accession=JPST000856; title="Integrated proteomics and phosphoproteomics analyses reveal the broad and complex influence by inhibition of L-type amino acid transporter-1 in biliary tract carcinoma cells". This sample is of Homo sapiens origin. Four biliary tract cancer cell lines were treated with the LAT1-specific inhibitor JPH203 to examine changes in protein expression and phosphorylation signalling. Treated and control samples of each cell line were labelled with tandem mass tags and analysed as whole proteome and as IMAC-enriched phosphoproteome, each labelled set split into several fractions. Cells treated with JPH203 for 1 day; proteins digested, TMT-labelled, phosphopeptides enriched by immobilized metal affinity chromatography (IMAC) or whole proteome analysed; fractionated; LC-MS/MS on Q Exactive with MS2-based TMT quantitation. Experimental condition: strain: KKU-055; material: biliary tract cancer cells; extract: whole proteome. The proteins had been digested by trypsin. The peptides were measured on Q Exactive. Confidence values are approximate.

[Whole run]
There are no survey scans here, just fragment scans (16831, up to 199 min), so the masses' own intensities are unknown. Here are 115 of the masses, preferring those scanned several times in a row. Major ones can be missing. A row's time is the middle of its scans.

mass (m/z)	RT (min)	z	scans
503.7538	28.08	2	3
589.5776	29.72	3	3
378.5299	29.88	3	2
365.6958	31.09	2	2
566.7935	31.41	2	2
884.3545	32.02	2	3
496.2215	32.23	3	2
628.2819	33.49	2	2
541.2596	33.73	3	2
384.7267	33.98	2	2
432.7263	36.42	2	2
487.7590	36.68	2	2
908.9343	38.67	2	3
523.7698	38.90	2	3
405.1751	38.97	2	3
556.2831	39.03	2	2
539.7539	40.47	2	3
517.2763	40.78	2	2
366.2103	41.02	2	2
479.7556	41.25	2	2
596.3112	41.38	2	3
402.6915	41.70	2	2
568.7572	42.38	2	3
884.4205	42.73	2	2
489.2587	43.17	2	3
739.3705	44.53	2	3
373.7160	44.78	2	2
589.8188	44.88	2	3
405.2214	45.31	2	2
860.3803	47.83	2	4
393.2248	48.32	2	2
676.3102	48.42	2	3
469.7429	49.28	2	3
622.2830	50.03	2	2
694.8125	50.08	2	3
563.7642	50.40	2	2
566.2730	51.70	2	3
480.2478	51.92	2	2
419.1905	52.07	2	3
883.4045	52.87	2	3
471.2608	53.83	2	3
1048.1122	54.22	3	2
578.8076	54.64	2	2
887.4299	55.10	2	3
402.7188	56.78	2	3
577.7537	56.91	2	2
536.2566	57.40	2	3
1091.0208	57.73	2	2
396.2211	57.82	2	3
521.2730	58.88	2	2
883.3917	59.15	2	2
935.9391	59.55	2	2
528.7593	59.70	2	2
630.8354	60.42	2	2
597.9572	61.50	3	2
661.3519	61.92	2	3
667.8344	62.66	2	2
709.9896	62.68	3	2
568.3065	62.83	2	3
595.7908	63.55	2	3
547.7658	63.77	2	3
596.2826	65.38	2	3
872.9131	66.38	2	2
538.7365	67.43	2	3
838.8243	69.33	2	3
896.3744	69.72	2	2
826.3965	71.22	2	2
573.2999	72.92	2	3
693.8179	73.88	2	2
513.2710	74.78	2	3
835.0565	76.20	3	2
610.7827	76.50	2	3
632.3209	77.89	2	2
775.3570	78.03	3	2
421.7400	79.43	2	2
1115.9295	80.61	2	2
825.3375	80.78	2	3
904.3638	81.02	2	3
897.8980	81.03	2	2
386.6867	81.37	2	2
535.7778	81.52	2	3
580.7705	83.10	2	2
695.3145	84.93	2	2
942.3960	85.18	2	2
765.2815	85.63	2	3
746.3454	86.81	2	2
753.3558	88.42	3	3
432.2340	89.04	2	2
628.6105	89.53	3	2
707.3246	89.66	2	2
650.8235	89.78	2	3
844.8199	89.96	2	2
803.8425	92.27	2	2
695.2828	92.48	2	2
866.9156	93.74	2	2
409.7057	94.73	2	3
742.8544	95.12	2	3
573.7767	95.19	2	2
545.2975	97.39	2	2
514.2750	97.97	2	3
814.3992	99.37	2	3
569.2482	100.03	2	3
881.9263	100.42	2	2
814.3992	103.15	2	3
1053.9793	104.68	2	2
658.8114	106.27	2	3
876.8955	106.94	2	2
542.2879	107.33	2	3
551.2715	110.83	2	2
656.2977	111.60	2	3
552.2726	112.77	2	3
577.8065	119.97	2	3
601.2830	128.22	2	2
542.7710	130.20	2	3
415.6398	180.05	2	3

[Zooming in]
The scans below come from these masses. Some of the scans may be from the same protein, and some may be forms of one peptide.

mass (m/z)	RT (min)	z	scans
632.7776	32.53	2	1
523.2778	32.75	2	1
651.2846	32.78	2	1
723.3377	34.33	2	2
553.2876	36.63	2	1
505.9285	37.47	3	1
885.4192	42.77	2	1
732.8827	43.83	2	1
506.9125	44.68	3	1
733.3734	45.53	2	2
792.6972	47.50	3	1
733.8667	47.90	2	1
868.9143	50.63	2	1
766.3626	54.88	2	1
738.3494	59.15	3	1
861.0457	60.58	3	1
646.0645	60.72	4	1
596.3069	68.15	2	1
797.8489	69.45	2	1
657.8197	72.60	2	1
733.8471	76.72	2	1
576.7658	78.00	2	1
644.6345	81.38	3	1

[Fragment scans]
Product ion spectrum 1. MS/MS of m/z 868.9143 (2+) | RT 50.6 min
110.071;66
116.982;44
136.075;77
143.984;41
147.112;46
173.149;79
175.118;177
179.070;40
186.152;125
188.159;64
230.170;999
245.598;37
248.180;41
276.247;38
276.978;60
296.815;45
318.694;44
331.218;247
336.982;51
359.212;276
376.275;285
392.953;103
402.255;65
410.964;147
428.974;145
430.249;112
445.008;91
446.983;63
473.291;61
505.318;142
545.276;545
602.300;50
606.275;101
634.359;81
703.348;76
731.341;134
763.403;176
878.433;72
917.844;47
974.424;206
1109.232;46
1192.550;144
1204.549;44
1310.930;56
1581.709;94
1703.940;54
Peptide: [+229.1629]-EADGEQDEEEK[+229.1629]
Confidence: near certain
From: Cell division cycle and apoptosis regulator protein 1 (CCAR1, Q8IX12)
Peak annotations:
110.071;66 <?>
116.982;44 <?>
136.075;77 <?>
143.984;41 <?>
147.112;46 <?>
173.149;79 <?>
175.118;177 <?>
179.070;40 <?>
186.152;125 <?>
188.159;64 <?>
230.170;999 <cleaved tag>
245.598;37 <?>
248.180;41 <?>
276.247;38 <?>
276.978;60 <?>
296.815;45 <?>
318.694;44 <?>
331.218;247 <a1>
336.982;51 <?>
359.212;276 <b1>
376.275;285 <y1>
392.953;103 <?>
402.255;65 <a2>
410.964;147 <?>
428.974;145 <?>
430.249;112 <b2>
445.008;91 <?>
446.983;63 <?>
473.291;61 <?>
505.318;142 <y2>
545.276;545 <b3>
602.300;50 <b4>
606.275;101 <?>
634.359;81 <y3>
703.348;76 <a5>
731.341;134 <b5>
763.403;176 <y4>
878.433;72 <y5>
917.844;47 <?>
974.424;206 <b7>
1109.232;46 <?>
1192.550;144 <y8>
1204.549;44 <?>
1310.930;56 <?>
1581.709;94 <?>
1703.940;54 <?>

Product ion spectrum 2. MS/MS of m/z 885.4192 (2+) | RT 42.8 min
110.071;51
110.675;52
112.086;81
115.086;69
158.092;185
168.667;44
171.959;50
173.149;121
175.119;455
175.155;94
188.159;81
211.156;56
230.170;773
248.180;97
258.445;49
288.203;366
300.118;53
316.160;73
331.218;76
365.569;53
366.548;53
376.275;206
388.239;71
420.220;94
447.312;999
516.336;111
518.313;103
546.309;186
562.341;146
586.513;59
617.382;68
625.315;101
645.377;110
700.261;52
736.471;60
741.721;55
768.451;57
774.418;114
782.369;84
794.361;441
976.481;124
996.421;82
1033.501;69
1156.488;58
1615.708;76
Peptide: [+229.1629]-TGGTVESDGSTESTGR
Confidence: near certain
From: Trinucleotide repeat-containing gene 6A protein (TNRC6A, Q8NDV7)
Peak annotations:
110.071;51 <?>
110.675;52 <?>
112.086;81 <immonium R-NH3>
115.086;69 <?>
158.092;185 <y1-NH3>
168.667;44 <?>
171.959;50 <?>
173.149;121 <?>
175.119;455 <y1>
175.155;94 <?>
188.159;81 <?>
211.156;56 <?>
230.170;773 <cleaved tag>
248.180;97 <?>
258.445;49 <?>
288.203;366 <?>
300.118;53 <?>
316.160;73 <y3-NH3>
331.218;76 <b1>
365.569;53 <?>
366.548;53 <?>
376.275;206 <?>
388.239;71 <b2>
420.220;94 <y4>
447.312;999 <?>
516.336;111 <?>
518.313;103 <a4>
546.309;186 <b4>
562.341;146 <?>
586.513;59 <?>
617.382;68 <a5>
625.315;101 <?>
645.377;110 <b5>
700.261;52 <?>
736.471;60 <?>
741.721;55 <?>
768.451;57 <?>
774.418;114 <b6>
782.369;84 <?>
794.361;441 <y8>
976.481;124 <b8>
996.421;82 <y10>
1033.501;69 <b9>
1156.488;58 <?>
1615.708;76 <?>

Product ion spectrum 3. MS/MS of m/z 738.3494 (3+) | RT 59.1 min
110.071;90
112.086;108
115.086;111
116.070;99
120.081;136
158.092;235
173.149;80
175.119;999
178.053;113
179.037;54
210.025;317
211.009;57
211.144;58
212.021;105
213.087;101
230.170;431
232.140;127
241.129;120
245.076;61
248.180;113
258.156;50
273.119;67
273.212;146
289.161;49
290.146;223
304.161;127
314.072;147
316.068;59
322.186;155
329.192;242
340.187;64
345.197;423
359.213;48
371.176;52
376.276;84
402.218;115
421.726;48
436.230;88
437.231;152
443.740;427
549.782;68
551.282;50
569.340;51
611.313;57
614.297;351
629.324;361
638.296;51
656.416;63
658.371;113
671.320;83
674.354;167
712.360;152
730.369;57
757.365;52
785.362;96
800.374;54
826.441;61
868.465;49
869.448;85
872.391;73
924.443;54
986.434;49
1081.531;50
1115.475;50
Peptide: [+229.1629]-DGPDGNSNEPDTRPLEDR
Confidence: near certain
From: A-kinase anchor protein 13 (AKAP13, Q12802)
Peak annotations:
110.071;90 <?>
112.086;108 <immonium R-NH3>
115.086;111 <?>
116.070;99 <?>
120.081;136 <?>
158.092;235 <y1-NH3>
173.149;80 <?>
175.119;999 <y1>
178.053;113 <?>
179.037;54 <?>
210.025;317 <?>
211.009;57 <?>
211.144;58 <PL internal>
212.021;105 <?>
213.087;101 <PD internal>
230.170;431 <cleaved tag>
232.140;127 <?>
241.129;120 <?>
245.076;61 <ED internal>
248.180;113 <?>
258.156;50 <TR internal>
273.119;67 <y2-NH3>
273.212;146 <?>
289.161;49 <?>
290.146;223 <y2>
304.161;127 <?>
314.072;147 <?>
316.068;59 <?>
322.186;155 <?>
329.192;242 <?>
340.187;64 <PLE internal>
345.197;423 <b1>
359.213;48 <?>
371.176;52 <?>
376.276;84 <?>
402.218;115 <b2>
421.726;48 <?>
436.230;88 <?>
437.231;152 <?>
443.740;427 <y7^2+>
549.782;68 <y9^2+>
551.282;50 <?>
569.340;51 <?>
611.313;57 <y5-H2O>
614.297;351 <b4>
629.324;361 <y5>
638.296;51 <?>
656.416;63 <?>
658.371;113 <?>
671.320;83 <b5>
674.354;167 <?>
712.360;152 <?>
730.369;57 <?>
757.365;52 <a6>
785.362;96 <b6>
800.374;54 <y14^2+>
826.441;61 <?>
868.465;49 <y7-H2O>
869.448;85 <y7-NH3>
872.391;73 <b7>
924.443;54 <?>
986.434;49 <b8>
1081.531;50 <y9-NH3>
1115.475;50 <b9>

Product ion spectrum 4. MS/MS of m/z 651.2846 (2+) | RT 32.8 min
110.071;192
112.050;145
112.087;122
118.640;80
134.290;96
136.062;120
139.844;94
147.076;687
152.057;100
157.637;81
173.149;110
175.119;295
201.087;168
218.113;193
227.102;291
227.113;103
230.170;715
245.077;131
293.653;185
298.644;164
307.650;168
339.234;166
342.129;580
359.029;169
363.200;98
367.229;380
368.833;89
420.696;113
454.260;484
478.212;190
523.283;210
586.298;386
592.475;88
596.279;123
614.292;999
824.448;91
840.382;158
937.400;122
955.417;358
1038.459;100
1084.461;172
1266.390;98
Peptide: [+229.1629]-HSC[+57.0215]PEDEAQ
Confidence: near certain
From: Chromobox protein homolog 3 (CBX3, Q13185)
Peak annotations:
110.071;192 <immonium H>
112.050;145 <?>
112.087;122 <?>
118.640;80 <?>
134.290;96 <?>
136.062;120 <?>
139.844;94 <?>
147.076;687 <y1>
152.057;100 <?>
157.637;81 <?>
173.149;110 <?>
175.119;295 <?>
201.087;168 <y2-NH3>
218.113;193 <y2>
227.102;291 <PE internal>
227.113;103 <?>
230.170;715 <cleaved tag>
245.077;131 <ED internal>
293.653;185 <?>
298.644;164 <?>
307.650;168 <?>
339.234;166 <a1>
342.129;580 <PED internal>
359.029;169 <?>
363.200;98 <?>
367.229;380 <b1>
368.833;89 <?>
420.696;113 <b5^2+>
454.260;484 <b2>
478.212;190 <b6^2+>
523.283;210 <?>
586.298;386 <a3>
592.475;88 <?>
596.279;123 <b3-H2O>
614.292;999 <b3>
824.448;91 <?>
840.382;158 <b5>
937.400;122 <b6-H2O>
955.417;358 <b6>
1038.459;100 <?>
1084.461;172 <b7>
1266.390;98 <?>

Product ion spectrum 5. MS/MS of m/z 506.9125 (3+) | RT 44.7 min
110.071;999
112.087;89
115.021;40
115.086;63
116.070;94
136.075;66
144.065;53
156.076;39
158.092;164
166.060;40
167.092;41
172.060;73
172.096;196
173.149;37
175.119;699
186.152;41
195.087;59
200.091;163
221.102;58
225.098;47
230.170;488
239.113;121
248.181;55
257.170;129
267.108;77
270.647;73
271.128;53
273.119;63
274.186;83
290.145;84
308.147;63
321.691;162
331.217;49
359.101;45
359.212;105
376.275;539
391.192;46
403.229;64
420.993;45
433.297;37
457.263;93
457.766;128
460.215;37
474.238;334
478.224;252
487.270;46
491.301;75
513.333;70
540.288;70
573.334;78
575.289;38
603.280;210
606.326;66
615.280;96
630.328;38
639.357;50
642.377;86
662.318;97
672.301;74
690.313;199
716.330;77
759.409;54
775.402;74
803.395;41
Peptide: [+229.1629]-EN[+0.9840]ESLTHSTDR
Confidence: near certain
From: Palladin (PALLD, Q8WX93)
Peak annotations:
110.071;999 <immonium H>
112.087;89 <immonium R-NH3>
115.021;40 <?>
115.086;63 <?>
116.070;94 <?>
136.075;66 <?>
144.065;53 <?>
156.076;39 <?>
158.092;164 <y1-NH3>
166.060;40 <?>
167.092;41 <?>
172.060;73 <?>
172.096;196 <?>
173.149;37 <?>
175.119;699 <y1>
186.152;41 <?>
195.087;59 <?>
200.091;163 <?>
221.102;58 <TH-H2O internal>
225.098;47 <HS internal>
230.170;488 <cleaved tag>
239.113;121 <TH internal>
248.181;55 <?>
257.170;129 <?>
267.108;77 <?>
270.647;73 <?>
271.128;53 <?>
273.119;63 <y2-NH3>
274.186;83 <?>
290.145;84 <y2>
308.147;63 <y5^2+>
321.691;162 <?>
331.217;49 <a1>
359.101;45 <?>
359.212;105 <b1>
376.275;539 <?>
391.192;46 <y3>
403.229;64 <?>
420.993;45 <?>
433.297;37 <?>
457.263;93 <?>
457.766;128 <?>
460.215;37 <y4-H2O>
474.238;334 <b2>
478.224;252 <y4>
487.270;46 <?>
491.301;75 <?>
513.333;70 <?>
540.288;70 <?>
573.334;78 <?>
575.289;38 <a3>
603.280;210 <b3>
606.326;66 <?>
615.280;96 <y5>
630.328;38 <?>
639.357;50 <?>
642.377;86 <?>
662.318;97 <a4>
672.301;74 <b4-H2O>
690.313;199 <b4>
716.330;77 <y6>
759.409;54 <?>
775.402;74 <a5>
803.395;41 <b5>

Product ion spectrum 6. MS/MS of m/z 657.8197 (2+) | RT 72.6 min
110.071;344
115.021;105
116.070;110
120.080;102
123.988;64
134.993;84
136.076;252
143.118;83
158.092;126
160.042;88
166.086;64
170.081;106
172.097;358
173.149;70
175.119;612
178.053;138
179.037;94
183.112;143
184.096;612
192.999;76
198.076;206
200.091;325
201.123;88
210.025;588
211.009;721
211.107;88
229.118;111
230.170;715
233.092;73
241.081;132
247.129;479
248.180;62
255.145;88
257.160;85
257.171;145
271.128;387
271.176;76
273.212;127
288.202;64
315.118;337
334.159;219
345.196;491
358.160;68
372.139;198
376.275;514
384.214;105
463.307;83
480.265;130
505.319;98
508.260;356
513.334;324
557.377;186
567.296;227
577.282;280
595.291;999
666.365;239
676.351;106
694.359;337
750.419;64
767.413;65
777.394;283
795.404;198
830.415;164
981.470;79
Peptide: unassigned

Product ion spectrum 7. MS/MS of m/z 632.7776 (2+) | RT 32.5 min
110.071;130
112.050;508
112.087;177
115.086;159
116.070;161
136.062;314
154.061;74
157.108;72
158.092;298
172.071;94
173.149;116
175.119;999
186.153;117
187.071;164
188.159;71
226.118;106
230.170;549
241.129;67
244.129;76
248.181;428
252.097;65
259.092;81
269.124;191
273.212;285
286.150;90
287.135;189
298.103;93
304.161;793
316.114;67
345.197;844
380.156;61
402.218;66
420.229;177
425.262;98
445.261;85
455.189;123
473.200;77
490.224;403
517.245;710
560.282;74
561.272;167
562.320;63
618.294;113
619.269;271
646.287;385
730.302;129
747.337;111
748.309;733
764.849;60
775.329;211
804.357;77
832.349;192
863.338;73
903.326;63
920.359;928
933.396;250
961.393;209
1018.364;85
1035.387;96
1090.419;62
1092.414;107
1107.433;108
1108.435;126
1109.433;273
Peptide: [+229.1629]-N[+0.9840]GN[+0.9840]EEGEER
Confidence: near certain
From: BOS complex subunit NOMO1 (NOMO1, Q15155) (or a close relative)
Peak annotations:
110.071;130 <?>
112.050;508 <?>
112.087;177 <immonium R-NH3>
115.086;159 <?>
116.070;161 <?>
136.062;314 <?>
154.061;74 <?>
157.108;72 <y1-H2O>
158.092;298 <y1-NH3>
172.071;94 <?>
173.149;116 <?>
175.119;999 <y1>
186.153;117 <?>
187.071;164 <EG internal>
188.159;71 <?>
226.118;106 <?>
230.170;549 <cleaved tag>
241.129;67 <?>
244.129;76 <?>
248.181;428 <?>
252.097;65 <?>
259.092;81 <EE internal>
269.124;191 <?>
273.212;285 <?>
286.150;90 <y2-H2O>
287.135;189 <y2-NH3>
298.103;93 <EEG-H2O internal>
304.161;793 <y2>
316.114;67 <EEG internal>
345.197;844 <b1>
380.156;61 <?>
402.218;66 <b2>
420.229;177 <?>
425.262;98 <?>
445.261;85 <?>
455.189;123 <?>
473.200;77 <y4-NH3>
490.224;403 <y4>
517.245;710 <b3>
560.282;74 <?>
561.272;167 <?>
562.320;63 <?>
618.294;113 <a4>
619.269;271 <y5>
646.287;385 <b4>
730.302;129 <y6-H2O>
747.337;111 <a5>
748.309;733 <y6>
764.849;60 <?>
775.329;211 <b5>
804.357;77 <a6>
832.349;192 <b6>
863.338;73 <y7>
903.326;63 <y8-NH3>
920.359;928 <y8>
933.396;250 <a7>
961.393;209 <b7>
1018.364;85 <?>
1035.387;96 <?>
1090.419;62 <?>
1092.414;107 <?>
1107.433;108 <?>
1108.435;126 <?>
1109.433;273 <?>

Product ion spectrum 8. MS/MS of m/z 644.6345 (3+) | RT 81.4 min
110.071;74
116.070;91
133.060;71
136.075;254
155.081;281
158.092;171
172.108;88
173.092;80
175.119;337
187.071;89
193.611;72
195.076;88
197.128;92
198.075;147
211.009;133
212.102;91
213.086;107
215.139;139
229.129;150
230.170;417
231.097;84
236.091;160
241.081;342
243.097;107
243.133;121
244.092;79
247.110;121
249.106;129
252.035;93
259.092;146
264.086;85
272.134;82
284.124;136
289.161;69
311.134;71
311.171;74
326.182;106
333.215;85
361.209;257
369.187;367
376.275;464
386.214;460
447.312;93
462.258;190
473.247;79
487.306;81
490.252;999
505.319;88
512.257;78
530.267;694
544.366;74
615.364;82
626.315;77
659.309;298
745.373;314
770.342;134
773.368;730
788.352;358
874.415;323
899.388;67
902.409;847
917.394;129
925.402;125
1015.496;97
Peptide: [+229.1629]-MEPGEELEEEGSPGGR
Confidence: near certain
From: UPF0696 protein C11orf68 (C11orf68, Q9H3H3)
Peak annotations:
110.071;74 <?>
116.070;91 <?>
133.060;71 <?>
136.075;254 <?>
155.081;281 <PG internal>
158.092;171 <y1-NH3>
172.108;88 <?>
173.092;80 <?>
175.119;337 <y1>
187.071;89 <GE internal>
193.611;72 <y4^2+>
195.076;88 <?>
197.128;92 <?>
198.075;147 <?>
211.009;133 <?>
212.102;91 <PGG internal>
213.086;107 <?>
215.139;139 <EL-CO internal>
229.129;150 <?>
230.170;417 <cleaved tag>
231.097;84 <EE-CO internal>
236.091;160 <?>
241.081;342 <EE-H2O internal>
243.097;107 <?>
243.133;121 <EL internal>
244.092;79 <?>
247.110;121 <?>
249.106;129 <?>
252.035;93 <?>
259.092;146 <EE internal>
264.086;85 <?>
272.134;82 <y3-NH3>
284.124;136 <EPG internal>
289.161;69 <y3>
311.134;71 <?>
311.171;74 <?>
326.182;106 <?>
333.215;85 <a1>
361.209;257 <b1>
369.187;367 <y4-NH3>
376.275;464 <?>
386.214;460 <y4>
447.312;93 <?>
462.258;190 <a2>
473.247;79 <y5>
487.306;81 <?>
490.252;999 <b2>
505.319;88 <?>
512.257;78 <y6-H2O>
530.267;694 <y6>
544.366;74 <?>
615.364;82 <?>
626.315;77 <b4-H2O>
659.309;298 <y7>
745.373;314 <a5>
770.342;134 <y8-H2O>
773.368;730 <b5>
788.352;358 <y8>
874.415;323 <a6>
899.388;67 <y9-H2O>
902.409;847 <b6>
917.394;129 <y9>
925.402;125 <?>
1015.496;97 <b7>

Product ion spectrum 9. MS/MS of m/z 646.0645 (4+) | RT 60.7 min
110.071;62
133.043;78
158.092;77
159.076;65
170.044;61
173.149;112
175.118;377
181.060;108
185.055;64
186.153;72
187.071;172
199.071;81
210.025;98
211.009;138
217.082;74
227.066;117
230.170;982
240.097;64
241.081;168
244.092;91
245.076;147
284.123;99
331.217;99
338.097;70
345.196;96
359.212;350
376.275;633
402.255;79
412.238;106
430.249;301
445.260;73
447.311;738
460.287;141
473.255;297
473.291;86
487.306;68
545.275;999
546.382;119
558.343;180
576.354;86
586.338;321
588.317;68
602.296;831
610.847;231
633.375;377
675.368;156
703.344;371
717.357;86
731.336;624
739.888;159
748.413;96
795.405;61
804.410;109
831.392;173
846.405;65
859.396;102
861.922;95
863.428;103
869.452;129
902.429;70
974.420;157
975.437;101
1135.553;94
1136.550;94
Against scan 1, the neutral mass is about 844.41 Da heavier. Shared peaks include that scan's b1, b2, b3, b4, b5, b7 and y1.
Peptide: [+229.1629]-EADGEQDEEEK[+229.1629]DDGEAK[+229.1629]
Confidence: near certain
From: Cell division cycle and apoptosis regulator protein 1 (CCAR1, Q8IX12)
Peak annotations:
110.071;62 <?>
133.043;78 <?>
158.092;77 <?>
159.076;65 <AD-CO internal>
170.044;61 <?>
173.149;112 <?>
175.118;377 <?>
181.060;108 <?>
185.055;64 <?>
186.153;72 <?>
187.071;172 <AD internal>
199.071;81 <?>
210.025;98 <?>
211.009;138 <?>
217.082;74 <DE-CO internal>
227.066;117 <DE-H2O internal>
230.170;982 <cleaved tag>
240.097;64 <?>
241.081;168 <?>
244.092;91 <QD internal>
245.076;147 <DE internal>
284.123;99 <?>
331.217;99 <a1>
338.097;70 <?>
345.196;96 <?>
359.212;350 <b1>
376.275;633 <y1>
402.255;79 <a2>
412.238;106 <b2-H2O>
430.249;301 <b2>
445.260;73 <?>
447.311;738 <y2>
460.287;141 <?>
473.255;297 <?>
473.291;86 <K[+229.1629]D internal>
487.306;68 <EK[+229.1629] internal>
545.275;999 <b3>
546.382;119 <?>
558.343;180 <y3-H2O>
576.354;86 <y3>
586.338;321 <?>
588.317;68 <K[+229.1629]DD internal>
602.296;831 <b4>
610.847;231 <y7^2+>
633.375;377 <y4>
675.368;156 <y8^2+>
703.344;371 <a5>
717.357;86 <EK[+229.1629]DD internal>
731.336;624 <b5>
739.888;159 <y9^2+>
748.413;96 <?>
795.405;61 <y10-H2O^2+>
804.410;109 <y10^2+>
831.392;173 <?>
846.405;65 <y6-NH3>
859.396;102 <b6>
861.922;95 <y11^2+>
863.428;103 <y6>
869.452;129 <?>
902.429;70 <?>
974.420;157 <b7>
975.437;101 <?>
1135.553;94 <?>
1136.550;94 <?>

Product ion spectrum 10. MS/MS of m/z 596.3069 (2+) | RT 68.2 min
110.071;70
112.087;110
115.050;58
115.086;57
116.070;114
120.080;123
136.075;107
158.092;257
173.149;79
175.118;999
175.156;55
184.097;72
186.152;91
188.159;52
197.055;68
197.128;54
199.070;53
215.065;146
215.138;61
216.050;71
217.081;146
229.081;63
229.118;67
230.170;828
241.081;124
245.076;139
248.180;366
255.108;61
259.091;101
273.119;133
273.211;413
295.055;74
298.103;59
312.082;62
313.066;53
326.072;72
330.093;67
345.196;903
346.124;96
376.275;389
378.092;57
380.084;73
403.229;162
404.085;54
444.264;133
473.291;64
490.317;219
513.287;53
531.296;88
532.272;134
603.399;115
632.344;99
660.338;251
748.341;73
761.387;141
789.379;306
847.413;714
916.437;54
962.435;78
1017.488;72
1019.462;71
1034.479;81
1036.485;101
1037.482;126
Peptide: [+229.1629]-N[+0.9840]VSEELDR
Confidence: near certain
From: Splicing factor 3B subunit 3 (SF3B3, Q15393)
Peak annotations:
110.071;70 <?>
112.087;110 <immonium R-NH3>
115.050;58 <?>
115.086;57 <?>
116.070;114 <?>
120.080;123 <?>
136.075;107 <?>
158.092;257 <y1-NH3>
173.149;79 <?>
175.118;999 <y1>
175.156;55 <?>
184.097;72 <?>
186.152;91 <?>
188.159;52 <?>
197.055;68 <?>
197.128;54 <?>
199.070;53 <SE-H2O internal>
215.065;146 <?>
215.138;61 <?>
216.050;71 <?>
217.081;146 <SE internal>
229.081;63 <?>
229.118;67 <LD internal>
230.170;828 <cleaved tag>
241.081;124 <EE-H2O internal>
245.076;139 <?>
248.180;366 <?>
255.108;61 <?>
259.091;101 <EE internal>
273.119;133 <y2-NH3>
273.211;413 <?>
295.055;74 <?>
298.103;59 <?>
312.082;62 <?>
313.066;53 <?>
326.072;72 <?>
330.093;67 <?>
345.196;903 <b1>
346.124;96 <SEE internal>
376.275;389 <?>
378.092;57 <?>
380.084;73 <?>
403.229;162 <y3>
404.085;54 <?>
444.264;133 <b2>
473.291;64 <?>
490.317;219 <?>
513.287;53 <b3-H2O>
531.296;88 <b3>
532.272;134 <y4>
603.399;115 <?>
632.344;99 <a4>
660.338;251 <b4>
748.341;73 <y6>
761.387;141 <a5>
789.379;306 <b5>
847.413;714 <y7>
916.437;54 <?>
962.435;78 <?>
1017.488;72 <b7>
1019.462;71 <?>
1034.479;81 <?>
1036.485;101 <?>
1037.482;126 <?>

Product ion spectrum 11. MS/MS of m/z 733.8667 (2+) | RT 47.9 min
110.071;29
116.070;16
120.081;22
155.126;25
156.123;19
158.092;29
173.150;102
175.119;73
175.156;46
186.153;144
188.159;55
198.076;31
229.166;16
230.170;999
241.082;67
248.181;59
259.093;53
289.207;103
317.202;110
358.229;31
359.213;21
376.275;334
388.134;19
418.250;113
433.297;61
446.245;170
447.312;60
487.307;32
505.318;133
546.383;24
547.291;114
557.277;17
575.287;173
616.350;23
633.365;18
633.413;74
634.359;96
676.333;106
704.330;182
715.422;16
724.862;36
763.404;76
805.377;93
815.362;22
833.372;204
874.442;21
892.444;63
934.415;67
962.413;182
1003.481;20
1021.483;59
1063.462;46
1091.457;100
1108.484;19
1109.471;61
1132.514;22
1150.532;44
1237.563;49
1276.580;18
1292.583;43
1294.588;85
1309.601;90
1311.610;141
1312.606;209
Peptide: [+229.1629]-SQ[+0.9840]EEEEQ[+0.9840]K[+229.1629]
Confidence: near certain
From: Chromodomain-helicase-DNA-binding protein 2 (CHD2, O14647)
Peak annotations:
110.071;29 <?>
116.070;16 <?>
120.081;22 <?>
155.126;25 <?>
156.123;19 <?>
158.092;29 <?>
173.150;102 <?>
175.119;73 <?>
175.156;46 <?>
186.153;144 <?>
188.159;55 <?>
198.076;31 <?>
229.166;16 <?>
230.170;999 <cleaved tag>
241.082;67 <Q[+0.9840]E-H2O internal>
248.181;59 <?>
259.093;53 <Q[+0.9840]E internal>
289.207;103 <a1>
317.202;110 <b1>
358.229;31 <?>
359.213;21 <?>
376.275;334 <y1>
388.134;19 <Q[+0.9840]EE internal>
418.250;113 <a2>
433.297;61 <?>
446.245;170 <b2>
447.312;60 <?>
487.307;32 <y2-H2O>
505.318;133 <y2>
546.383;24 <?>
547.291;114 <a3>
557.277;17 <b3-H2O>
575.287;173 <b3>
616.350;23 <y3-H2O>
633.365;18 <?>
633.413;74 <?>
634.359;96 <y3>
676.333;106 <a4>
704.330;182 <b4>
715.422;16 <?>
724.862;36 <precursor-H2O^2+>
763.404;76 <y4>
805.377;93 <a5>
815.362;22 <b5-H2O>
833.372;204 <b5>
874.442;21 <y5-H2O>
892.444;63 <y5>
934.415;67 <a6>
962.413;182 <b6>
1003.481;20 <y6-H2O>
1021.483;59 <y6>
1063.462;46 <a7>
1091.457;100 <b7>
1108.484;19 <?>
1109.471;61 <?>
1132.514;22 <y7-H2O>
1150.532;44 <y7>
1237.563;49 <?>
1276.580;18 <?>
1292.583;43 <?>
1294.588;85 <?>
1309.601;90 <?>
1311.610;141 <?>
1312.606;209 <?>

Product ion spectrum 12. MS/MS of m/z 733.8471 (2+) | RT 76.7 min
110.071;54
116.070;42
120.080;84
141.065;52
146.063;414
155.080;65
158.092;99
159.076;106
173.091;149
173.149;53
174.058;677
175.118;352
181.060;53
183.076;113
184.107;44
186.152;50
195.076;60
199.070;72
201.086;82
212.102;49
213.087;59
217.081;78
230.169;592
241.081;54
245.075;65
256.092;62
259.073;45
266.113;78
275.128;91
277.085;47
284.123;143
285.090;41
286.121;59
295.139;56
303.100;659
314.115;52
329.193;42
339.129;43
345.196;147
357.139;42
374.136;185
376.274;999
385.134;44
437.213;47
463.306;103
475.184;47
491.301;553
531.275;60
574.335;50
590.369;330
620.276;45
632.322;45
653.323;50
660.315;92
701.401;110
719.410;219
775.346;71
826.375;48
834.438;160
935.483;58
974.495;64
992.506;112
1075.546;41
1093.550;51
Peptide: [+42.0106]-MEATGTDEVDK[+229.1629]
Confidence: near certain
From: Cysteine protease ATG4C (ATG4C, Q96DT6)
Peak annotations:
110.071;54 <?>
116.070;42 <?>
120.080;84 <?>
141.065;52 <TG-H2O internal>
146.063;414 <a1>
155.080;65 <AT-H2O internal>
158.092;99 <?>
159.076;106 <TG internal>
173.091;149 <AT internal>
173.149;53 <?>
174.058;677 <b1>
175.118;352 <?>
181.060;53 <?>
183.076;113 <EA-H2O internal>
184.107;44 <?>
186.152;50 <?>
195.076;60 <?>
199.070;72 <TD-H2O internal>
201.086;82 <EA internal>
212.102;49 <?>
213.087;59 <?>
217.081;78 <TD internal>
230.169;592 <cleaved tag>
241.081;54 <?>
245.075;65 <DE internal>
256.092;62 <?>
259.073;45 <?>
266.113;78 <?>
275.128;91 <?>
277.085;47 <?>
284.123;143 <?>
285.090;41 <b2-H2O>
286.121;59 <?>
295.139;56 <?>
303.100;659 <b2>
314.115;52 <?>
329.193;42 <?>
339.129;43 <?>
345.196;147 <?>
357.139;42 <?>
374.136;185 <b3>
376.274;999 <y1>
385.134;44 <?>
437.213;47 <?>
463.306;103 <?>
475.184;47 <b4>
491.301;553 <y2>
531.275;60 <?>
574.335;50 <?>
590.369;330 <y3>
620.276;45 <?>
632.322;45 <?>
653.323;50 <?>
660.315;92 <?>
701.401;110 <y4-H2O>
719.410;219 <y4>
775.346;71 <?>
826.375;48 <?>
834.438;160 <y5>
935.483;58 <y6>
974.495;64 <y7-H2O>
992.506;112 <y7>
1075.546;41 <y8-H2O>
1093.550;51 <y8>

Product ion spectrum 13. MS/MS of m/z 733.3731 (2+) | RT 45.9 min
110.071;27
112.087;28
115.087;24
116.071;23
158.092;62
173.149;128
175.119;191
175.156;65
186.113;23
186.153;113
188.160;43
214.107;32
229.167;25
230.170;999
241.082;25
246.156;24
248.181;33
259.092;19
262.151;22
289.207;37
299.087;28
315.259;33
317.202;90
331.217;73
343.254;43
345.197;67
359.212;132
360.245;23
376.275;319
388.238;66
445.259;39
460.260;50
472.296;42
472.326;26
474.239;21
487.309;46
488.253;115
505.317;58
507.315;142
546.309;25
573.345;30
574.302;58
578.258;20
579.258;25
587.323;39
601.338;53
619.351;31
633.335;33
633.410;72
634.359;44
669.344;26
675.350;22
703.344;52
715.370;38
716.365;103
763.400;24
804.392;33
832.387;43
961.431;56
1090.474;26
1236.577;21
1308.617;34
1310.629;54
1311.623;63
Relative to scan 11, this peptide measures about 0.99 Da lighter. The peaks in common include scan 11's b1, y1, y2, y3 and y4. Shifted by that mass: scan 11's b2 to 445.259, b3 to 574.302, b4 to 703.344, b5 to 832.387, b6 to 961.431.
Peptide: [+229.1629]-SQEEEEQ[+0.9840]K[+229.1629]
Confidence: near certain
From: Chromodomain-helicase-DNA-binding protein 2 (CHD2, O14647)
Peak annotations:
110.071;27 <?>
112.087;28 <?>
115.087;24 <?>
116.071;23 <?>
158.092;62 <?>
173.149;128 <?>
175.119;191 <?>
175.156;65 <?>
186.113;23 <?>
186.153;113 <?>
188.160;43 <?>
214.107;32 <?>
229.167;25 <?>
230.170;999 <cleaved tag>
241.082;25 <?>
246.156;24 <?>
248.181;33 <?>
259.092;19 <?>
262.151;22 <?>
289.207;37 <a1>
299.087;28 <?>
315.259;33 <?>
317.202;90 <b1>
331.217;73 <?>
343.254;43 <?>
345.197;67 <?>
359.212;132 <?>
360.245;23 <?>
376.275;319 <y1>
388.238;66 <?>
445.259;39 <b2>
460.260;50 <?>
472.296;42 <?>
472.326;26 <?>
474.239;21 <?>
487.309;46 <y2-H2O>
488.253;115 <?>
505.317;58 <y2>
507.315;142 <?>
546.309;25 <a3>
573.345;30 <?>
574.302;58 <b3>
578.258;20 <?>
579.258;25 <?>
587.323;39 <?>
601.338;53 <?>
619.351;31 <?>
633.335;33 <?>
633.410;72 <?>
634.359;44 <y3>
669.344;26 <?>
675.350;22 <a4>
703.344;52 <b4>
715.370;38 <?>
716.365;103 <?>
763.400;24 <y4>
804.392;33 <a5>
832.387;43 <b5>
961.431;56 <b6>
1090.474;26 <b7>
1236.577;21 <?>
1308.617;34 <?>
1310.629;54 <?>
1311.623;63 <?>

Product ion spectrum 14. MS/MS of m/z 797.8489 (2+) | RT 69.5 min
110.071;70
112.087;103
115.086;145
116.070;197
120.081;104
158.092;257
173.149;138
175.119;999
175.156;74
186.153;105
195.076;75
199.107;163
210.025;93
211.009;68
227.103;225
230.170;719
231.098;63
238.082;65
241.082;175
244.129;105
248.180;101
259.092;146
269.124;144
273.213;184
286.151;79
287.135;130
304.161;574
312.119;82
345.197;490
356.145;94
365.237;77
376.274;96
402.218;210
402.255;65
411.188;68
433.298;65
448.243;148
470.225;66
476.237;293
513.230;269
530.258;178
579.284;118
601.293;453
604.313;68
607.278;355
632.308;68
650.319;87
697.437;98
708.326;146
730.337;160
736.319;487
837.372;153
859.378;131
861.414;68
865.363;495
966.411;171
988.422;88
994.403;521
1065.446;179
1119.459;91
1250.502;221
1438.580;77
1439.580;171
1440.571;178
Peptide: [+229.1629]-DMMEEEAPEER
Confidence: near certain
From: GON-4-like protein (GON4L, Q3T8J9)
Peak annotations:
110.071;70 <?>
112.087;103 <immonium R-NH3>
115.086;145 <?>
116.070;197 <?>
120.081;104 <?>
158.092;257 <y1-NH3>
173.149;138 <?>
175.119;999 <y1>
175.156;74 <?>
186.153;105 <?>
195.076;75 <?>
199.107;163 <PE-CO internal>
210.025;93 <?>
211.009;68 <?>
227.103;225 <PE internal>
230.170;719 <cleaved tag>
231.098;63 <EE-CO internal>
238.082;65 <?>
241.082;175 <EE-H2O internal>
244.129;105 <?>
248.180;101 <?>
259.092;146 <EE internal>
269.124;144 <?>
273.213;184 <?>
286.151;79 <y2-H2O>
287.135;130 <y2-NH3>
304.161;574 <y2>
312.119;82 <?>
345.197;490 <b1>
356.145;94 <PEE internal>
365.237;77 <?>
376.274;96 <?>
402.218;210 <?>
402.255;65 <?>
411.188;68 <?>
433.298;65 <?>
448.243;148 <a2>
470.225;66 <?>
476.237;293 <b2>
513.230;269 <y4-NH3>
530.258;178 <y4>
579.284;118 <a3>
601.293;453 <y5>
604.313;68 <?>
607.278;355 <b3>
632.308;68 <?>
650.319;87 <?>
697.437;98 <?>
708.326;146 <a4>
730.337;160 <y6>
736.319;487 <b4>
837.372;153 <a5>
859.378;131 <y7>
861.414;68 <?>
865.363;495 <b5>
966.411;171 <a6>
988.422;88 <y8>
994.403;521 <b6>
1065.446;179 <b7>
1119.459;91 <y9>
1250.502;221 <y10>
1438.580;77 <?>
1439.580;171 <?>
1440.571;178 <?>

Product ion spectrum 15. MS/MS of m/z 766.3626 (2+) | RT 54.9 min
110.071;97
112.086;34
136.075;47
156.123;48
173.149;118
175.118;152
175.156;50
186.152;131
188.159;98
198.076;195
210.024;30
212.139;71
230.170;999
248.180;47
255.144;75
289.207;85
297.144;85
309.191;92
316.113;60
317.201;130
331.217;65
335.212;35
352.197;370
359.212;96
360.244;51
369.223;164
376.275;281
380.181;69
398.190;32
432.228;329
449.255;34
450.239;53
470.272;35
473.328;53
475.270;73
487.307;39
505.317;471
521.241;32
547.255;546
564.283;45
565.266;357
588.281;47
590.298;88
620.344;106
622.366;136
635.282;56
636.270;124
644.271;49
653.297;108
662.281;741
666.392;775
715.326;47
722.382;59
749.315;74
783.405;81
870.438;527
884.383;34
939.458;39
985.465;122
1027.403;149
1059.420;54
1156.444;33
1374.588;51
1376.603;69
Peptide: [+229.1629]-SDDN[+0.9840]SYDEK[+229.1629]
Confidence: near certain
From: Serine--tRNA ligase, cytoplasmic (SARS1, P49591)
Peak annotations:
110.071;97 <?>
112.086;34 <?>
136.075;47 <immonium Y>
156.123;48 <?>
173.149;118 <?>
175.118;152 <?>
175.156;50 <?>
186.152;131 <?>
188.159;98 <?>
198.076;195 <?>
210.024;30 <?>
212.139;71 <?>
230.170;999 <cleaved tag>
248.180;47 <?>
255.144;75 <?>
289.207;85 <a1>
297.144;85 <?>
309.191;92 <?>
316.113;60 <?>
317.201;130 <b1>
331.217;65 <?>
335.212;35 <?>
352.197;370 <?>
359.212;96 <?>
360.244;51 <?>
369.223;164 <?>
376.275;281 <y1>
380.181;69 <?>
398.190;32 <?>
432.228;329 <b2>
449.255;34 <?>
450.239;53 <?>
470.272;35 <?>
473.328;53 <?>
475.270;73 <?>
487.307;39 <y2-H2O>
505.317;471 <y2>
521.241;32 <?>
547.255;546 <b3>
564.283;45 <?>
565.266;357 <?>
588.281;47 <?>
590.298;88 <?>
620.344;106 <y3>
622.366;136 <?>
635.282;56 <?>
636.270;124 <?>
644.271;49 <b4-H2O>
653.297;108 <?>
662.281;741 <b4>
666.392;775 <?>
715.326;47 <?>
722.382;59 <?>
749.315;74 <b5>
783.405;81 <y4>
870.438;527 <y5>
884.383;34 <?>
939.458;39 <?>
985.465;122 <y6>
1027.403;149 <b7>
1059.420;54 <?>
1156.444;33 <b8>
1374.588;51 <?>
1376.603;69 <?>

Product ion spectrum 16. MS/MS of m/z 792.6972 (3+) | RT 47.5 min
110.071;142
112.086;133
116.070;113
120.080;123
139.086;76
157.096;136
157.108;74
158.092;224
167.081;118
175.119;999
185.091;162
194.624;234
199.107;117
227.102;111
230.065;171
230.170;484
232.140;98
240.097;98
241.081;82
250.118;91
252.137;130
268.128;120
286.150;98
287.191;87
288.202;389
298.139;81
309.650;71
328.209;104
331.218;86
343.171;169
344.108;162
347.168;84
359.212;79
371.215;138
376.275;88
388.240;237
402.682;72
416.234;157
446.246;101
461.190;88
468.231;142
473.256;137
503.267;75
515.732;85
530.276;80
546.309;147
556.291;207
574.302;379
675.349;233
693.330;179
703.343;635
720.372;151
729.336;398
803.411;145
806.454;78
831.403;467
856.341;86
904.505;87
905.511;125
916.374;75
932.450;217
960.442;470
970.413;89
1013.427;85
Peptide: [+229.1629]-GEGTEQEPSTTPEADDDGRR
Confidence: near certain
From: Cleavage and polyadenylation specificity factor subunit 1 (CPSF1, Q10570)
Peak annotations:
110.071;142 <?>
112.086;133 <immonium R-NH3>
116.070;113 <?>
120.080;123 <?>
139.086;76 <?>
157.096;136 <PS-CO internal>
157.108;74 <y1-H2O>
158.092;224 <y1-NH3>
167.081;118 <PS-H2O internal>
175.119;999 <y1>
185.091;162 <PS internal>
194.624;234 <y3^2+>
199.107;117 <TP internal>
227.102;111 <EP internal>
230.065;171 <?>
230.170;484 <cleaved tag>
232.140;98 <?>
240.097;98 <?>
241.081;82 <?>
250.118;91 <?>
252.137;130 <y4^2+>
268.128;120 <?>
286.150;98 <?>
287.191;87 <b1>
288.202;389 <?>
298.139;81 <PEA internal>
309.650;71 <y5^2+>
328.209;104 <?>
331.218;86 <y2>
343.171;169 <?>
344.108;162 <?>
347.168;84 <?>
359.212;79 <?>
371.215;138 <y3-NH3>
376.275;88 <?>
388.240;237 <y3>
402.682;72 <y7^2+>
416.234;157 <b2>
446.246;101 <?>
461.190;88 <?>
468.231;142 <?>
473.256;137 <b3>
503.267;75 <y4>
515.732;85 <y9^2+>
530.276;80 <?>
546.309;147 <a4>
556.291;207 <b4-H2O>
574.302;379 <b4>
675.349;233 <a5>
693.330;179 <?>
703.343;635 <b5>
720.372;151 <?>
729.336;398 <?>
803.411;145 <a6>
806.454;78 <?>
831.403;467 <b6>
856.341;86 <?>
904.505;87 <?>
905.511;125 <?>
916.374;75 <y8-NH3>
932.450;217 <a7>
960.442;470 <b7>
970.413;89 <?>
1013.427;85 <y9-NH3>

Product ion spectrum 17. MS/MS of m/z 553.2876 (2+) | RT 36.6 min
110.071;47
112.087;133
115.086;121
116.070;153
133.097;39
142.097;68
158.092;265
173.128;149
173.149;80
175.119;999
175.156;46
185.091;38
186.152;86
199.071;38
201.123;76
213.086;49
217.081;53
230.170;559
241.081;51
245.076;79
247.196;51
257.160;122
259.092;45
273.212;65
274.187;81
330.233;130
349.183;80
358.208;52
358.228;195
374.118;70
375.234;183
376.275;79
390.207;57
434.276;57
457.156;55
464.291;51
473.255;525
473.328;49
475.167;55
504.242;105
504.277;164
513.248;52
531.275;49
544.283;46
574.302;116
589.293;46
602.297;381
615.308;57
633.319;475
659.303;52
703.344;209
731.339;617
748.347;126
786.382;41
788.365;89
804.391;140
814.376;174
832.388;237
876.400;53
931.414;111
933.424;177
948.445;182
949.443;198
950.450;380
Peptide: [+229.1629]-QDEETVR
Confidence: near certain
From: Switch-associated protein 70 (SWAP70, Q9UH65)
Peak annotations:
110.071;47 <?>
112.087;133 <immonium R-NH3>
115.086;121 <?>
116.070;153 <?>
133.097;39 <?>
142.097;68 <?>
158.092;265 <y1-NH3>
173.128;149 <TV-CO internal>
173.149;80 <?>
175.119;999 <y1>
175.156;46 <?>
185.091;38 <?>
186.152;86 <?>
199.071;38 <?>
201.123;76 <TV internal>
213.086;49 <?>
217.081;53 <DE-CO internal>
230.170;559 <cleaved tag>
241.081;51 <EE-H2O internal>
245.076;79 <DE internal>
247.196;51 <?>
257.160;122 <y2-NH3>
259.092;45 <EE internal>
273.212;65 <?>
274.187;81 <y2>
330.233;130 <a1>
349.183;80 <?>
358.208;52 <y3-NH3>
358.228;195 <b1>
374.118;70 <DEE internal>
375.234;183 <y3>
376.275;79 <?>
390.207;57 <?>
434.276;57 <?>
457.156;55 <?>
464.291;51 <?>
473.255;525 <b2>
473.328;49 <?>
475.167;55 <DEET internal>
504.242;105 <?>
504.277;164 <y4>
513.248;52 <?>
531.275;49 <?>
544.283;46 <precursor-H2O^2+>
574.302;116 <a3>
589.293;46 <?>
602.297;381 <b3>
615.308;57 <y5-H2O>
633.319;475 <y5>
659.303;52 <?>
703.344;209 <a4>
731.339;617 <b4>
748.347;126 <y6>
786.382;41 <?>
788.365;89 <?>
804.391;140 <a5>
814.376;174 <b5-H2O>
832.388;237 <b5>
876.400;53 <?>
931.414;111 <?>
933.424;177 <?>
948.445;182 <?>
949.443;198 <?>
950.450;380 <?>

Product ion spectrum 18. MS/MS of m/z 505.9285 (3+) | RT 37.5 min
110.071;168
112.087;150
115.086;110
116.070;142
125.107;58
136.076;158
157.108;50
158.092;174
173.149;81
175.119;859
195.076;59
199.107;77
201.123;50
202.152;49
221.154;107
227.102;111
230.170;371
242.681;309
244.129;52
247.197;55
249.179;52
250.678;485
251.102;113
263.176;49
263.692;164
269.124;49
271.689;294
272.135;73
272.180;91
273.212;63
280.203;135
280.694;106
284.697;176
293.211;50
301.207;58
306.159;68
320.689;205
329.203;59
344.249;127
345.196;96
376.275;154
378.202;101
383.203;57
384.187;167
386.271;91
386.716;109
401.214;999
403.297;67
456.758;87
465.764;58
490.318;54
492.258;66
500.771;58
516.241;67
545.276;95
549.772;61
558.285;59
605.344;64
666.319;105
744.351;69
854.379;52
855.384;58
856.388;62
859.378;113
Peptide: [+229.1629]-RRN[+0.9840]DLDDPER
Confidence: near certain
From: Splicing factor 3B subunit 3 (SF3B3, Q15393)
Peak annotations:
110.071;168 <?>
112.087;150 <immonium R-NH3>
115.086;110 <?>
116.070;142 <?>
125.107;58 <?>
136.076;158 <?>
157.108;50 <y1-H2O>
158.092;174 <y1-NH3>
173.149;81 <?>
175.119;859 <y1>
195.076;59 <?>
199.107;77 <PE-CO internal>
201.123;50 <?>
202.152;49 <?>
221.154;107 <?>
227.102;111 <PE internal>
230.170;371 <cleaved tag>
242.681;309 <?>
244.129;52 <?>
247.197;55 <?>
249.179;52 <?>
250.678;485 <?>
251.102;113 <?>
263.176;49 <b2-NH3^2+>
263.692;164 <?>
269.124;49 <?>
271.689;294 <b2^2+>
272.135;73 <RN[+0.9840] internal>
272.180;91 <?>
273.212;63 <?>
280.203;135 <?>
280.694;106 <?>
284.697;176 <?>
293.211;50 <?>
301.207;58 <?>
306.159;68 <?>
320.689;205 <b3-NH3^2+>
329.203;59 <b3^2+>
344.249;127 <?>
345.196;96 <?>
376.275;154 <?>
378.202;101 <b4-NH3^2+>
383.203;57 <y3-H2O>
384.187;167 <y3-NH3>
386.271;91 <b1>
386.716;109 <b4^2+>
401.214;999 <y3>
403.297;67 <?>
456.758;87 <?>
465.764;58 <?>
490.318;54 <?>
492.258;66 <b6-NH3^2+>
500.771;58 <b6^2+>
516.241;67 <y4>
545.276;95 <?>
549.772;61 <b7-NH3^2+>
558.285;59 <b7^2+>
605.344;64 <?>
666.319;105 <?>
744.351;69 <y6>
854.379;52 <?>
855.384;58 <?>
856.388;62 <?>
859.378;113 <y7>

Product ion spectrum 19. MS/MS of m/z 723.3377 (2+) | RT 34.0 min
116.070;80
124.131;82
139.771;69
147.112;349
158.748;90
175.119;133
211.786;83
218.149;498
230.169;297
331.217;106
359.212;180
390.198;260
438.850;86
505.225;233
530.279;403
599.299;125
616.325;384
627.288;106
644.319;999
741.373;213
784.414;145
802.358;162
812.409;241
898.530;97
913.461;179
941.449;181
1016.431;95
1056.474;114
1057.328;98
Peptide: no peptide assigned

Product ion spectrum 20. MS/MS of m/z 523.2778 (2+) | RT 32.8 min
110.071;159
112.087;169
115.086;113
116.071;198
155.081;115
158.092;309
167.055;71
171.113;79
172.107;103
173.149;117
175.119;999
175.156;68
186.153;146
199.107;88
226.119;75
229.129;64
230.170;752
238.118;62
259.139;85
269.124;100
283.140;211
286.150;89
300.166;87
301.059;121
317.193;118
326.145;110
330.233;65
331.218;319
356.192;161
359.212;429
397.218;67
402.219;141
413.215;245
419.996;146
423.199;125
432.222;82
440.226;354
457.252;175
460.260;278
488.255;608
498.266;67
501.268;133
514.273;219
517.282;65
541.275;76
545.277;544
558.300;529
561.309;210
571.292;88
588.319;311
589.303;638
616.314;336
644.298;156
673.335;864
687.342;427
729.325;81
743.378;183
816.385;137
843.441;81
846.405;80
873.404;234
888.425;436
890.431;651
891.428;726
Peptide: [+229.1629]-EETPGQR
Confidence: toss-up
Peak annotations:
110.071;159 <?>
112.087;169 <immonium R-NH3>
115.086;113 <?>
116.071;198 <?>
155.081;115 <?>
158.092;309 <y1-NH3>
167.055;71 <?>
171.113;79 <?>
172.107;103 <?>
173.149;117 <?>
175.119;999 <y1>
175.156;68 <?>
186.153;146 <?>
199.107;88 <?>
226.119;75 <?>
229.129;64 <y4^2+>
230.170;752 <cleaved tag>
238.118;62 <?>
259.139;85 <?>
269.124;100 <?>
283.140;211 <PGQ internal>
286.150;89 <y2-NH3>
300.166;87 <?>
301.059;121 <?>
317.193;118 <?>
326.145;110 <?>
330.233;65 <?>
331.218;319 <a1>
356.192;161 <?>
359.212;429 <b1>
397.218;67 <?>
402.219;141 <?>
413.215;245 <?>
419.996;146 <?>
423.199;125 <?>
432.222;82 <?>
440.226;354 <y4-NH3>
457.252;175 <y4>
460.260;278 <a2>
488.255;608 <b2>
498.266;67 <?>
501.268;133 <?>
514.273;219 <precursor-H2O^2+>
517.282;65 <?>
541.275;76 <y5-NH3>
545.277;544 <?>
558.300;529 <y5>
561.309;210 <a3>
571.292;88 <b3-H2O>
588.319;311 <?>
589.303;638 <b3>
616.314;336 <?>
644.298;156 <?>
673.335;864 <?>
687.342;427 <y6>
729.325;81 <?>
743.378;183 <b5>
816.385;137 <?>
843.441;81 <?>
846.405;80 <?>
873.404;234 <?>
888.425;436 <?>
890.431;651 <?>
891.428;726 <?>
Probably co-isolated: [+229.1629]-GDPDDAAR/2 at m/z 523.26, with y3 317.193, b2 402.219, y4 432.222, y6 644.298, b5 729.325

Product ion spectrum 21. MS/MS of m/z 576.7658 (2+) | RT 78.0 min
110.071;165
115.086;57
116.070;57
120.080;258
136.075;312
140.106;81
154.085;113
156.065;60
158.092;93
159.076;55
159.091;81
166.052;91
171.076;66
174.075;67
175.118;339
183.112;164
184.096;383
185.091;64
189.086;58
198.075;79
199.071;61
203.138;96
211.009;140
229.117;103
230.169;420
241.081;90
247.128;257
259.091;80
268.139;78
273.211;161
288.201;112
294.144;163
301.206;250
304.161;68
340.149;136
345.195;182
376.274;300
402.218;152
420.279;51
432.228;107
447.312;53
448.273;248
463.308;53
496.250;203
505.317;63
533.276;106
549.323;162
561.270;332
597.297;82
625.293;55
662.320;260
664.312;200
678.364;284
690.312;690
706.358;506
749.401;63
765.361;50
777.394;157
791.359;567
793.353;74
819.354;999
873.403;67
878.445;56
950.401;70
Peptide: [+229.1629]-DSEEEMLA
Confidence: toss-up
From: Periodic tryptophan protein 2 homolog (PWP2, Q15269), if the peptide is right
Peak annotations:
110.071;165 <?>
115.086;57 <?>
116.070;57 <?>
120.080;258 <?>
136.075;312 <?>
140.106;81 <?>
154.085;113 <?>
156.065;60 <?>
158.092;93 <?>
159.076;55 <?>
159.091;81 <?>
166.052;91 <?>
171.076;66 <?>
174.075;67 <?>
175.118;339 <?>
183.112;164 <?>
184.096;383 <?>
185.091;64 <?>
189.086;58 <?>
198.075;79 <?>
199.071;61 <?>
203.138;96 <y2>
211.009;140 <?>
229.117;103 <?>
230.169;420 <cleaved tag>
241.081;90 <?>
247.128;257 <?>
259.091;80 <?>
268.139;78 <?>
273.211;161 <?>
288.201;112 <?>
294.144;163 <?>
301.206;250 <?>
304.161;68 <?>
340.149;136 <?>
345.195;182 <b1>
376.274;300 <?>
402.218;152 <?>
420.279;51 <?>
432.228;107 <b2>
447.312;53 <?>
448.273;248 <?>
463.308;53 <?>
496.250;203 <?>
505.317;63 <?>
533.276;106 <a3>
549.323;162 <?>
561.270;332 <b3>
597.297;82 <?>
625.293;55 <?>
662.320;260 <a4>
664.312;200 <?>
678.364;284 <?>
690.312;690 <b4>
706.358;506 <?>
749.401;63 <?>
765.361;50 <?>
777.394;157 <?>
791.359;567 <a5>
793.353;74 <?>
819.354;999 <b5>
873.403;67 <?>
878.445;56 <?>
950.401;70 <b6>

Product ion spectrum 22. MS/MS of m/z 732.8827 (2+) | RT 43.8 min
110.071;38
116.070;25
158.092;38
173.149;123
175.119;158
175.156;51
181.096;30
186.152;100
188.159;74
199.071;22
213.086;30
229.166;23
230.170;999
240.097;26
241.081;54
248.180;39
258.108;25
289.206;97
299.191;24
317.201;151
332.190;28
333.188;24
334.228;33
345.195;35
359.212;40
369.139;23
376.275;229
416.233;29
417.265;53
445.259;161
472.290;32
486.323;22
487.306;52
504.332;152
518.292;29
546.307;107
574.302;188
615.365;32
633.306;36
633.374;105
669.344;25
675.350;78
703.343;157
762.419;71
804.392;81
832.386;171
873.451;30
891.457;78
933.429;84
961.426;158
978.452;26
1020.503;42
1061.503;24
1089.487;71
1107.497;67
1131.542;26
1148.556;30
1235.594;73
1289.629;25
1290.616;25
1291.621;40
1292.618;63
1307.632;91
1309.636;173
Compared with scan 13, this peptide measures about 0.98 Da lighter. The peaks in common include that scan's b1, b2, b3, b4, b5, b6 and y1. Shifted by that mass: scan 13's b7 to 1089.487, y2 to 504.332, y3 to 633.374, y4 to 762.419.
Peptide: [+229.1629]-SQEEEEQK[+229.1629]
Confidence: near certain
From: Chromodomain-helicase-DNA-binding protein 2 (CHD2, O14647)
Peak annotations:
110.071;38 <?>
116.070;25 <?>
158.092;38 <?>
173.149;123 <?>
175.119;158 <?>
175.156;51 <?>
181.096;30 <?>
186.152;100 <?>
188.159;74 <?>
199.071;22 <?>
213.086;30 <?>
229.166;23 <?>
230.170;999 <cleaved tag>
240.097;26 <QE-H2O internal>
241.081;54 <?>
248.180;39 <?>
258.108;25 <QE internal>
289.206;97 <a1>
299.191;24 <?>
317.201;151 <b1>
332.190;28 <?>
333.188;24 <?>
334.228;33 <?>
345.195;35 <?>
359.212;40 <?>
369.139;23 <?>
376.275;229 <y1>
416.233;29 <?>
417.265;53 <a2>
445.259;161 <b2>
472.290;32 <?>
486.323;22 <y2-H2O>
487.306;52 <y2-NH3>
504.332;152 <y2>
518.292;29 <?>
546.307;107 <a3>
574.302;188 <b3>
615.365;32 <y3-H2O>
633.306;36 <?>
633.374;105 <y3>
669.344;25 <?>
675.350;78 <a4>
703.343;157 <b4>
762.419;71 <y4>
804.392;81 <a5>
832.386;171 <b5>
873.451;30 <y5-H2O>
891.457;78 <y5>
933.429;84 <a6>
961.426;158 <b6>
978.452;26 <?>
1020.503;42 <y6>
1061.503;24 <?>
1089.487;71 <b7>
1107.497;67 <?>
1131.542;26 <y7-NH3>
1148.556;30 <y7>
1235.594;73 <?>
1289.629;25 <?>
1290.616;25 <?>
1291.621;40 <?>
1292.618;63 <?>
1307.632;91 <?>
1309.636;173 <?>

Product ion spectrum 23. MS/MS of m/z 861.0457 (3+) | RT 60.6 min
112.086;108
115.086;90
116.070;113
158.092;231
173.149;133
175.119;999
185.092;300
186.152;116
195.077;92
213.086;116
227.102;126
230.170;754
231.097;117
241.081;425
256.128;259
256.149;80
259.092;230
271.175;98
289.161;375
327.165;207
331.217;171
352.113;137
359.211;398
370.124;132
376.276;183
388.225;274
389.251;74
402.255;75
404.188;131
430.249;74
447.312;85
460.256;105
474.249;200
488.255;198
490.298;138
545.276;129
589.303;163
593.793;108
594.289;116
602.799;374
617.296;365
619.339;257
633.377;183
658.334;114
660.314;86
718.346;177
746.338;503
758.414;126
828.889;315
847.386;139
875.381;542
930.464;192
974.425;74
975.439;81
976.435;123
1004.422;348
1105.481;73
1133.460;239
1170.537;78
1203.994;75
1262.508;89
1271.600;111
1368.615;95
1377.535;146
Peptide: [+229.1629]-EEEEEEEEDQEGDRETTIR
Confidence: near certain
From: Periodic tryptophan protein 2 homolog (PWP2, Q15269)
Peak annotations:
112.086;108 <immonium R-NH3>
115.086;90 <?>
116.070;113 <?>
158.092;231 <y1-NH3>
173.149;133 <?>
175.119;999 <y1>
185.092;300 <?>
186.152;116 <?>
195.077;92 <?>
213.086;116 <ET-H2O internal>
227.102;126 <?>
230.170;754 <cleaved tag>
231.097;117 <ET internal>
241.081;425 <EE-H2O internal>
256.128;259 <?>
256.149;80 <?>
259.092;230 <EE internal>
271.175;98 <y2-NH3>
289.161;375 <?>
327.165;207 <?>
331.217;171 <a1>
352.113;137 <?>
359.211;398 <b1>
370.124;132 <?>
376.276;183 <?>
388.225;274 <y6^2+>
389.251;74 <y3>
402.255;75 <?>
404.188;131 <?>
430.249;74 <?>
447.312;85 <?>
460.256;105 <a2>
474.249;200 <y8^2+>
488.255;198 <b2>
490.298;138 <y4>
545.276;129 <?>
589.303;163 <a3>
593.793;108 <y10-H2O^2+>
594.289;116 <y10-NH3^2+>
602.799;374 <y10^2+>
617.296;365 <b3>
619.339;257 <y5>
633.377;183 <?>
658.334;114 <?>
660.314;86 <y11^2+>
718.346;177 <a4>
746.338;503 <b4>
758.414;126 <y6-NH3>
828.889;315 <?>
847.386;139 <a5>
875.381;542 <b5>
930.464;192 <y8-NH3>
974.425;74 <?>
975.439;81 <?>
976.435;123 <a6>
1004.422;348 <b6>
1105.481;73 <?>
1133.460;239 <b7>
1170.537;78 <?>
1203.994;75 <b18^2+>
1262.508;89 <b8>
1271.600;111 <?>
1368.615;95 <?>
1377.535;146 <b9>

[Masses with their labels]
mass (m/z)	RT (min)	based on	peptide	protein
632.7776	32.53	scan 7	[+229.1629]-N[+0.9840]GN[+0.9840]EEGEER	NOMO1 (or a close relative)
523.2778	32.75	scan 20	[+229.1629]-EETPGQR (uncertain)	-
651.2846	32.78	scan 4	[+229.1629]-HSC[+57.0215]PEDEAQ	CBX3
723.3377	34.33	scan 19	unknown	-
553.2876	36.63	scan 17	[+229.1629]-QDEETVR	SWAP70
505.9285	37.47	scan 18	[+229.1629]-RRN[+0.9840]DLDDPER	SF3B3
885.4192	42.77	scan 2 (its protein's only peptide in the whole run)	[+229.1629]-TGGTVESDGSTESTGR	TNRC6A (rests on one peptide)
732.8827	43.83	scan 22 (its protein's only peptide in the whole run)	[+229.1629]-SQEEEEQK[+229.1629]	CHD2 (rests on one peptide)
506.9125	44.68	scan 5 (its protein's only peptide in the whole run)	[+229.1629]-EN[+0.9840]ESLTHSTDR	PALLD (rests on one peptide)
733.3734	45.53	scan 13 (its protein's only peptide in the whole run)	[+229.1629]-SQEEEEQ[+0.9840]K[+229.1629]	CHD2 (rests on one peptide)
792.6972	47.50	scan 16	[+229.1629]-GEGTEQEPSTTPEADDDGRR	CPSF1
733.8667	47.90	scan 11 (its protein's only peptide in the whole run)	[+229.1629]-SQ[+0.9840]EEEEQ[+0.9840]K[+229.1629]	CHD2 (rests on one peptide)
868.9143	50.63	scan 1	[+229.1629]-EADGEQDEEEK[+229.1629]	CCAR1
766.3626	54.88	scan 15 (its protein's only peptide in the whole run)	[+229.1629]-SDDN[+0.9840]SYDEK[+229.1629]	SARS1 (rests on one peptide)
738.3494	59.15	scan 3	[+229.1629]-DGPDGNSNEPDTRPLEDR	AKAP13
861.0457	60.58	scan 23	[+229.1629]-EEEEEEEEDQEGDRETTIR	PWP2
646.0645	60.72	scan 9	[+229.1629]-EADGEQDEEEK[+229.1629]DDGEAK[+229.1629]	CCAR1
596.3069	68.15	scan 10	[+229.1629]-N[+0.9840]VSEELDR	SF3B3
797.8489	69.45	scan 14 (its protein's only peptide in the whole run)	[+229.1629]-DMMEEEAPEER	GON4L (rests on one peptide)
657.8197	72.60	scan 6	unknown	-
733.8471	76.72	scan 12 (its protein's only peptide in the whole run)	[+42.0106]-MEATGTDEVDK[+229.1629]	ATG4C (rests on one peptide)
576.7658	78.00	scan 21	[+229.1629]-DSEEEMLA (uncertain)	PWP2, if the peptide is right
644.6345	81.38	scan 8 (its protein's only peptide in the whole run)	[+229.1629]-MEPGEELEEEGSPGGR	C11orf68 (rests on one peptide)

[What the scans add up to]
- Scans 1 and 9: 2 peptides of Cell division cycle and apoptosis regulator protein 1 (CCAR1, Q8IX12). These scans cover residues 607-623 of its 1150 residues.
- Scans 10 and 18: 2 peptides of Splicing factor 3B subunit 3 (SF3B3, Q15393). These scans cover residues 274-283 and 1192-1199 of its 1217 residues.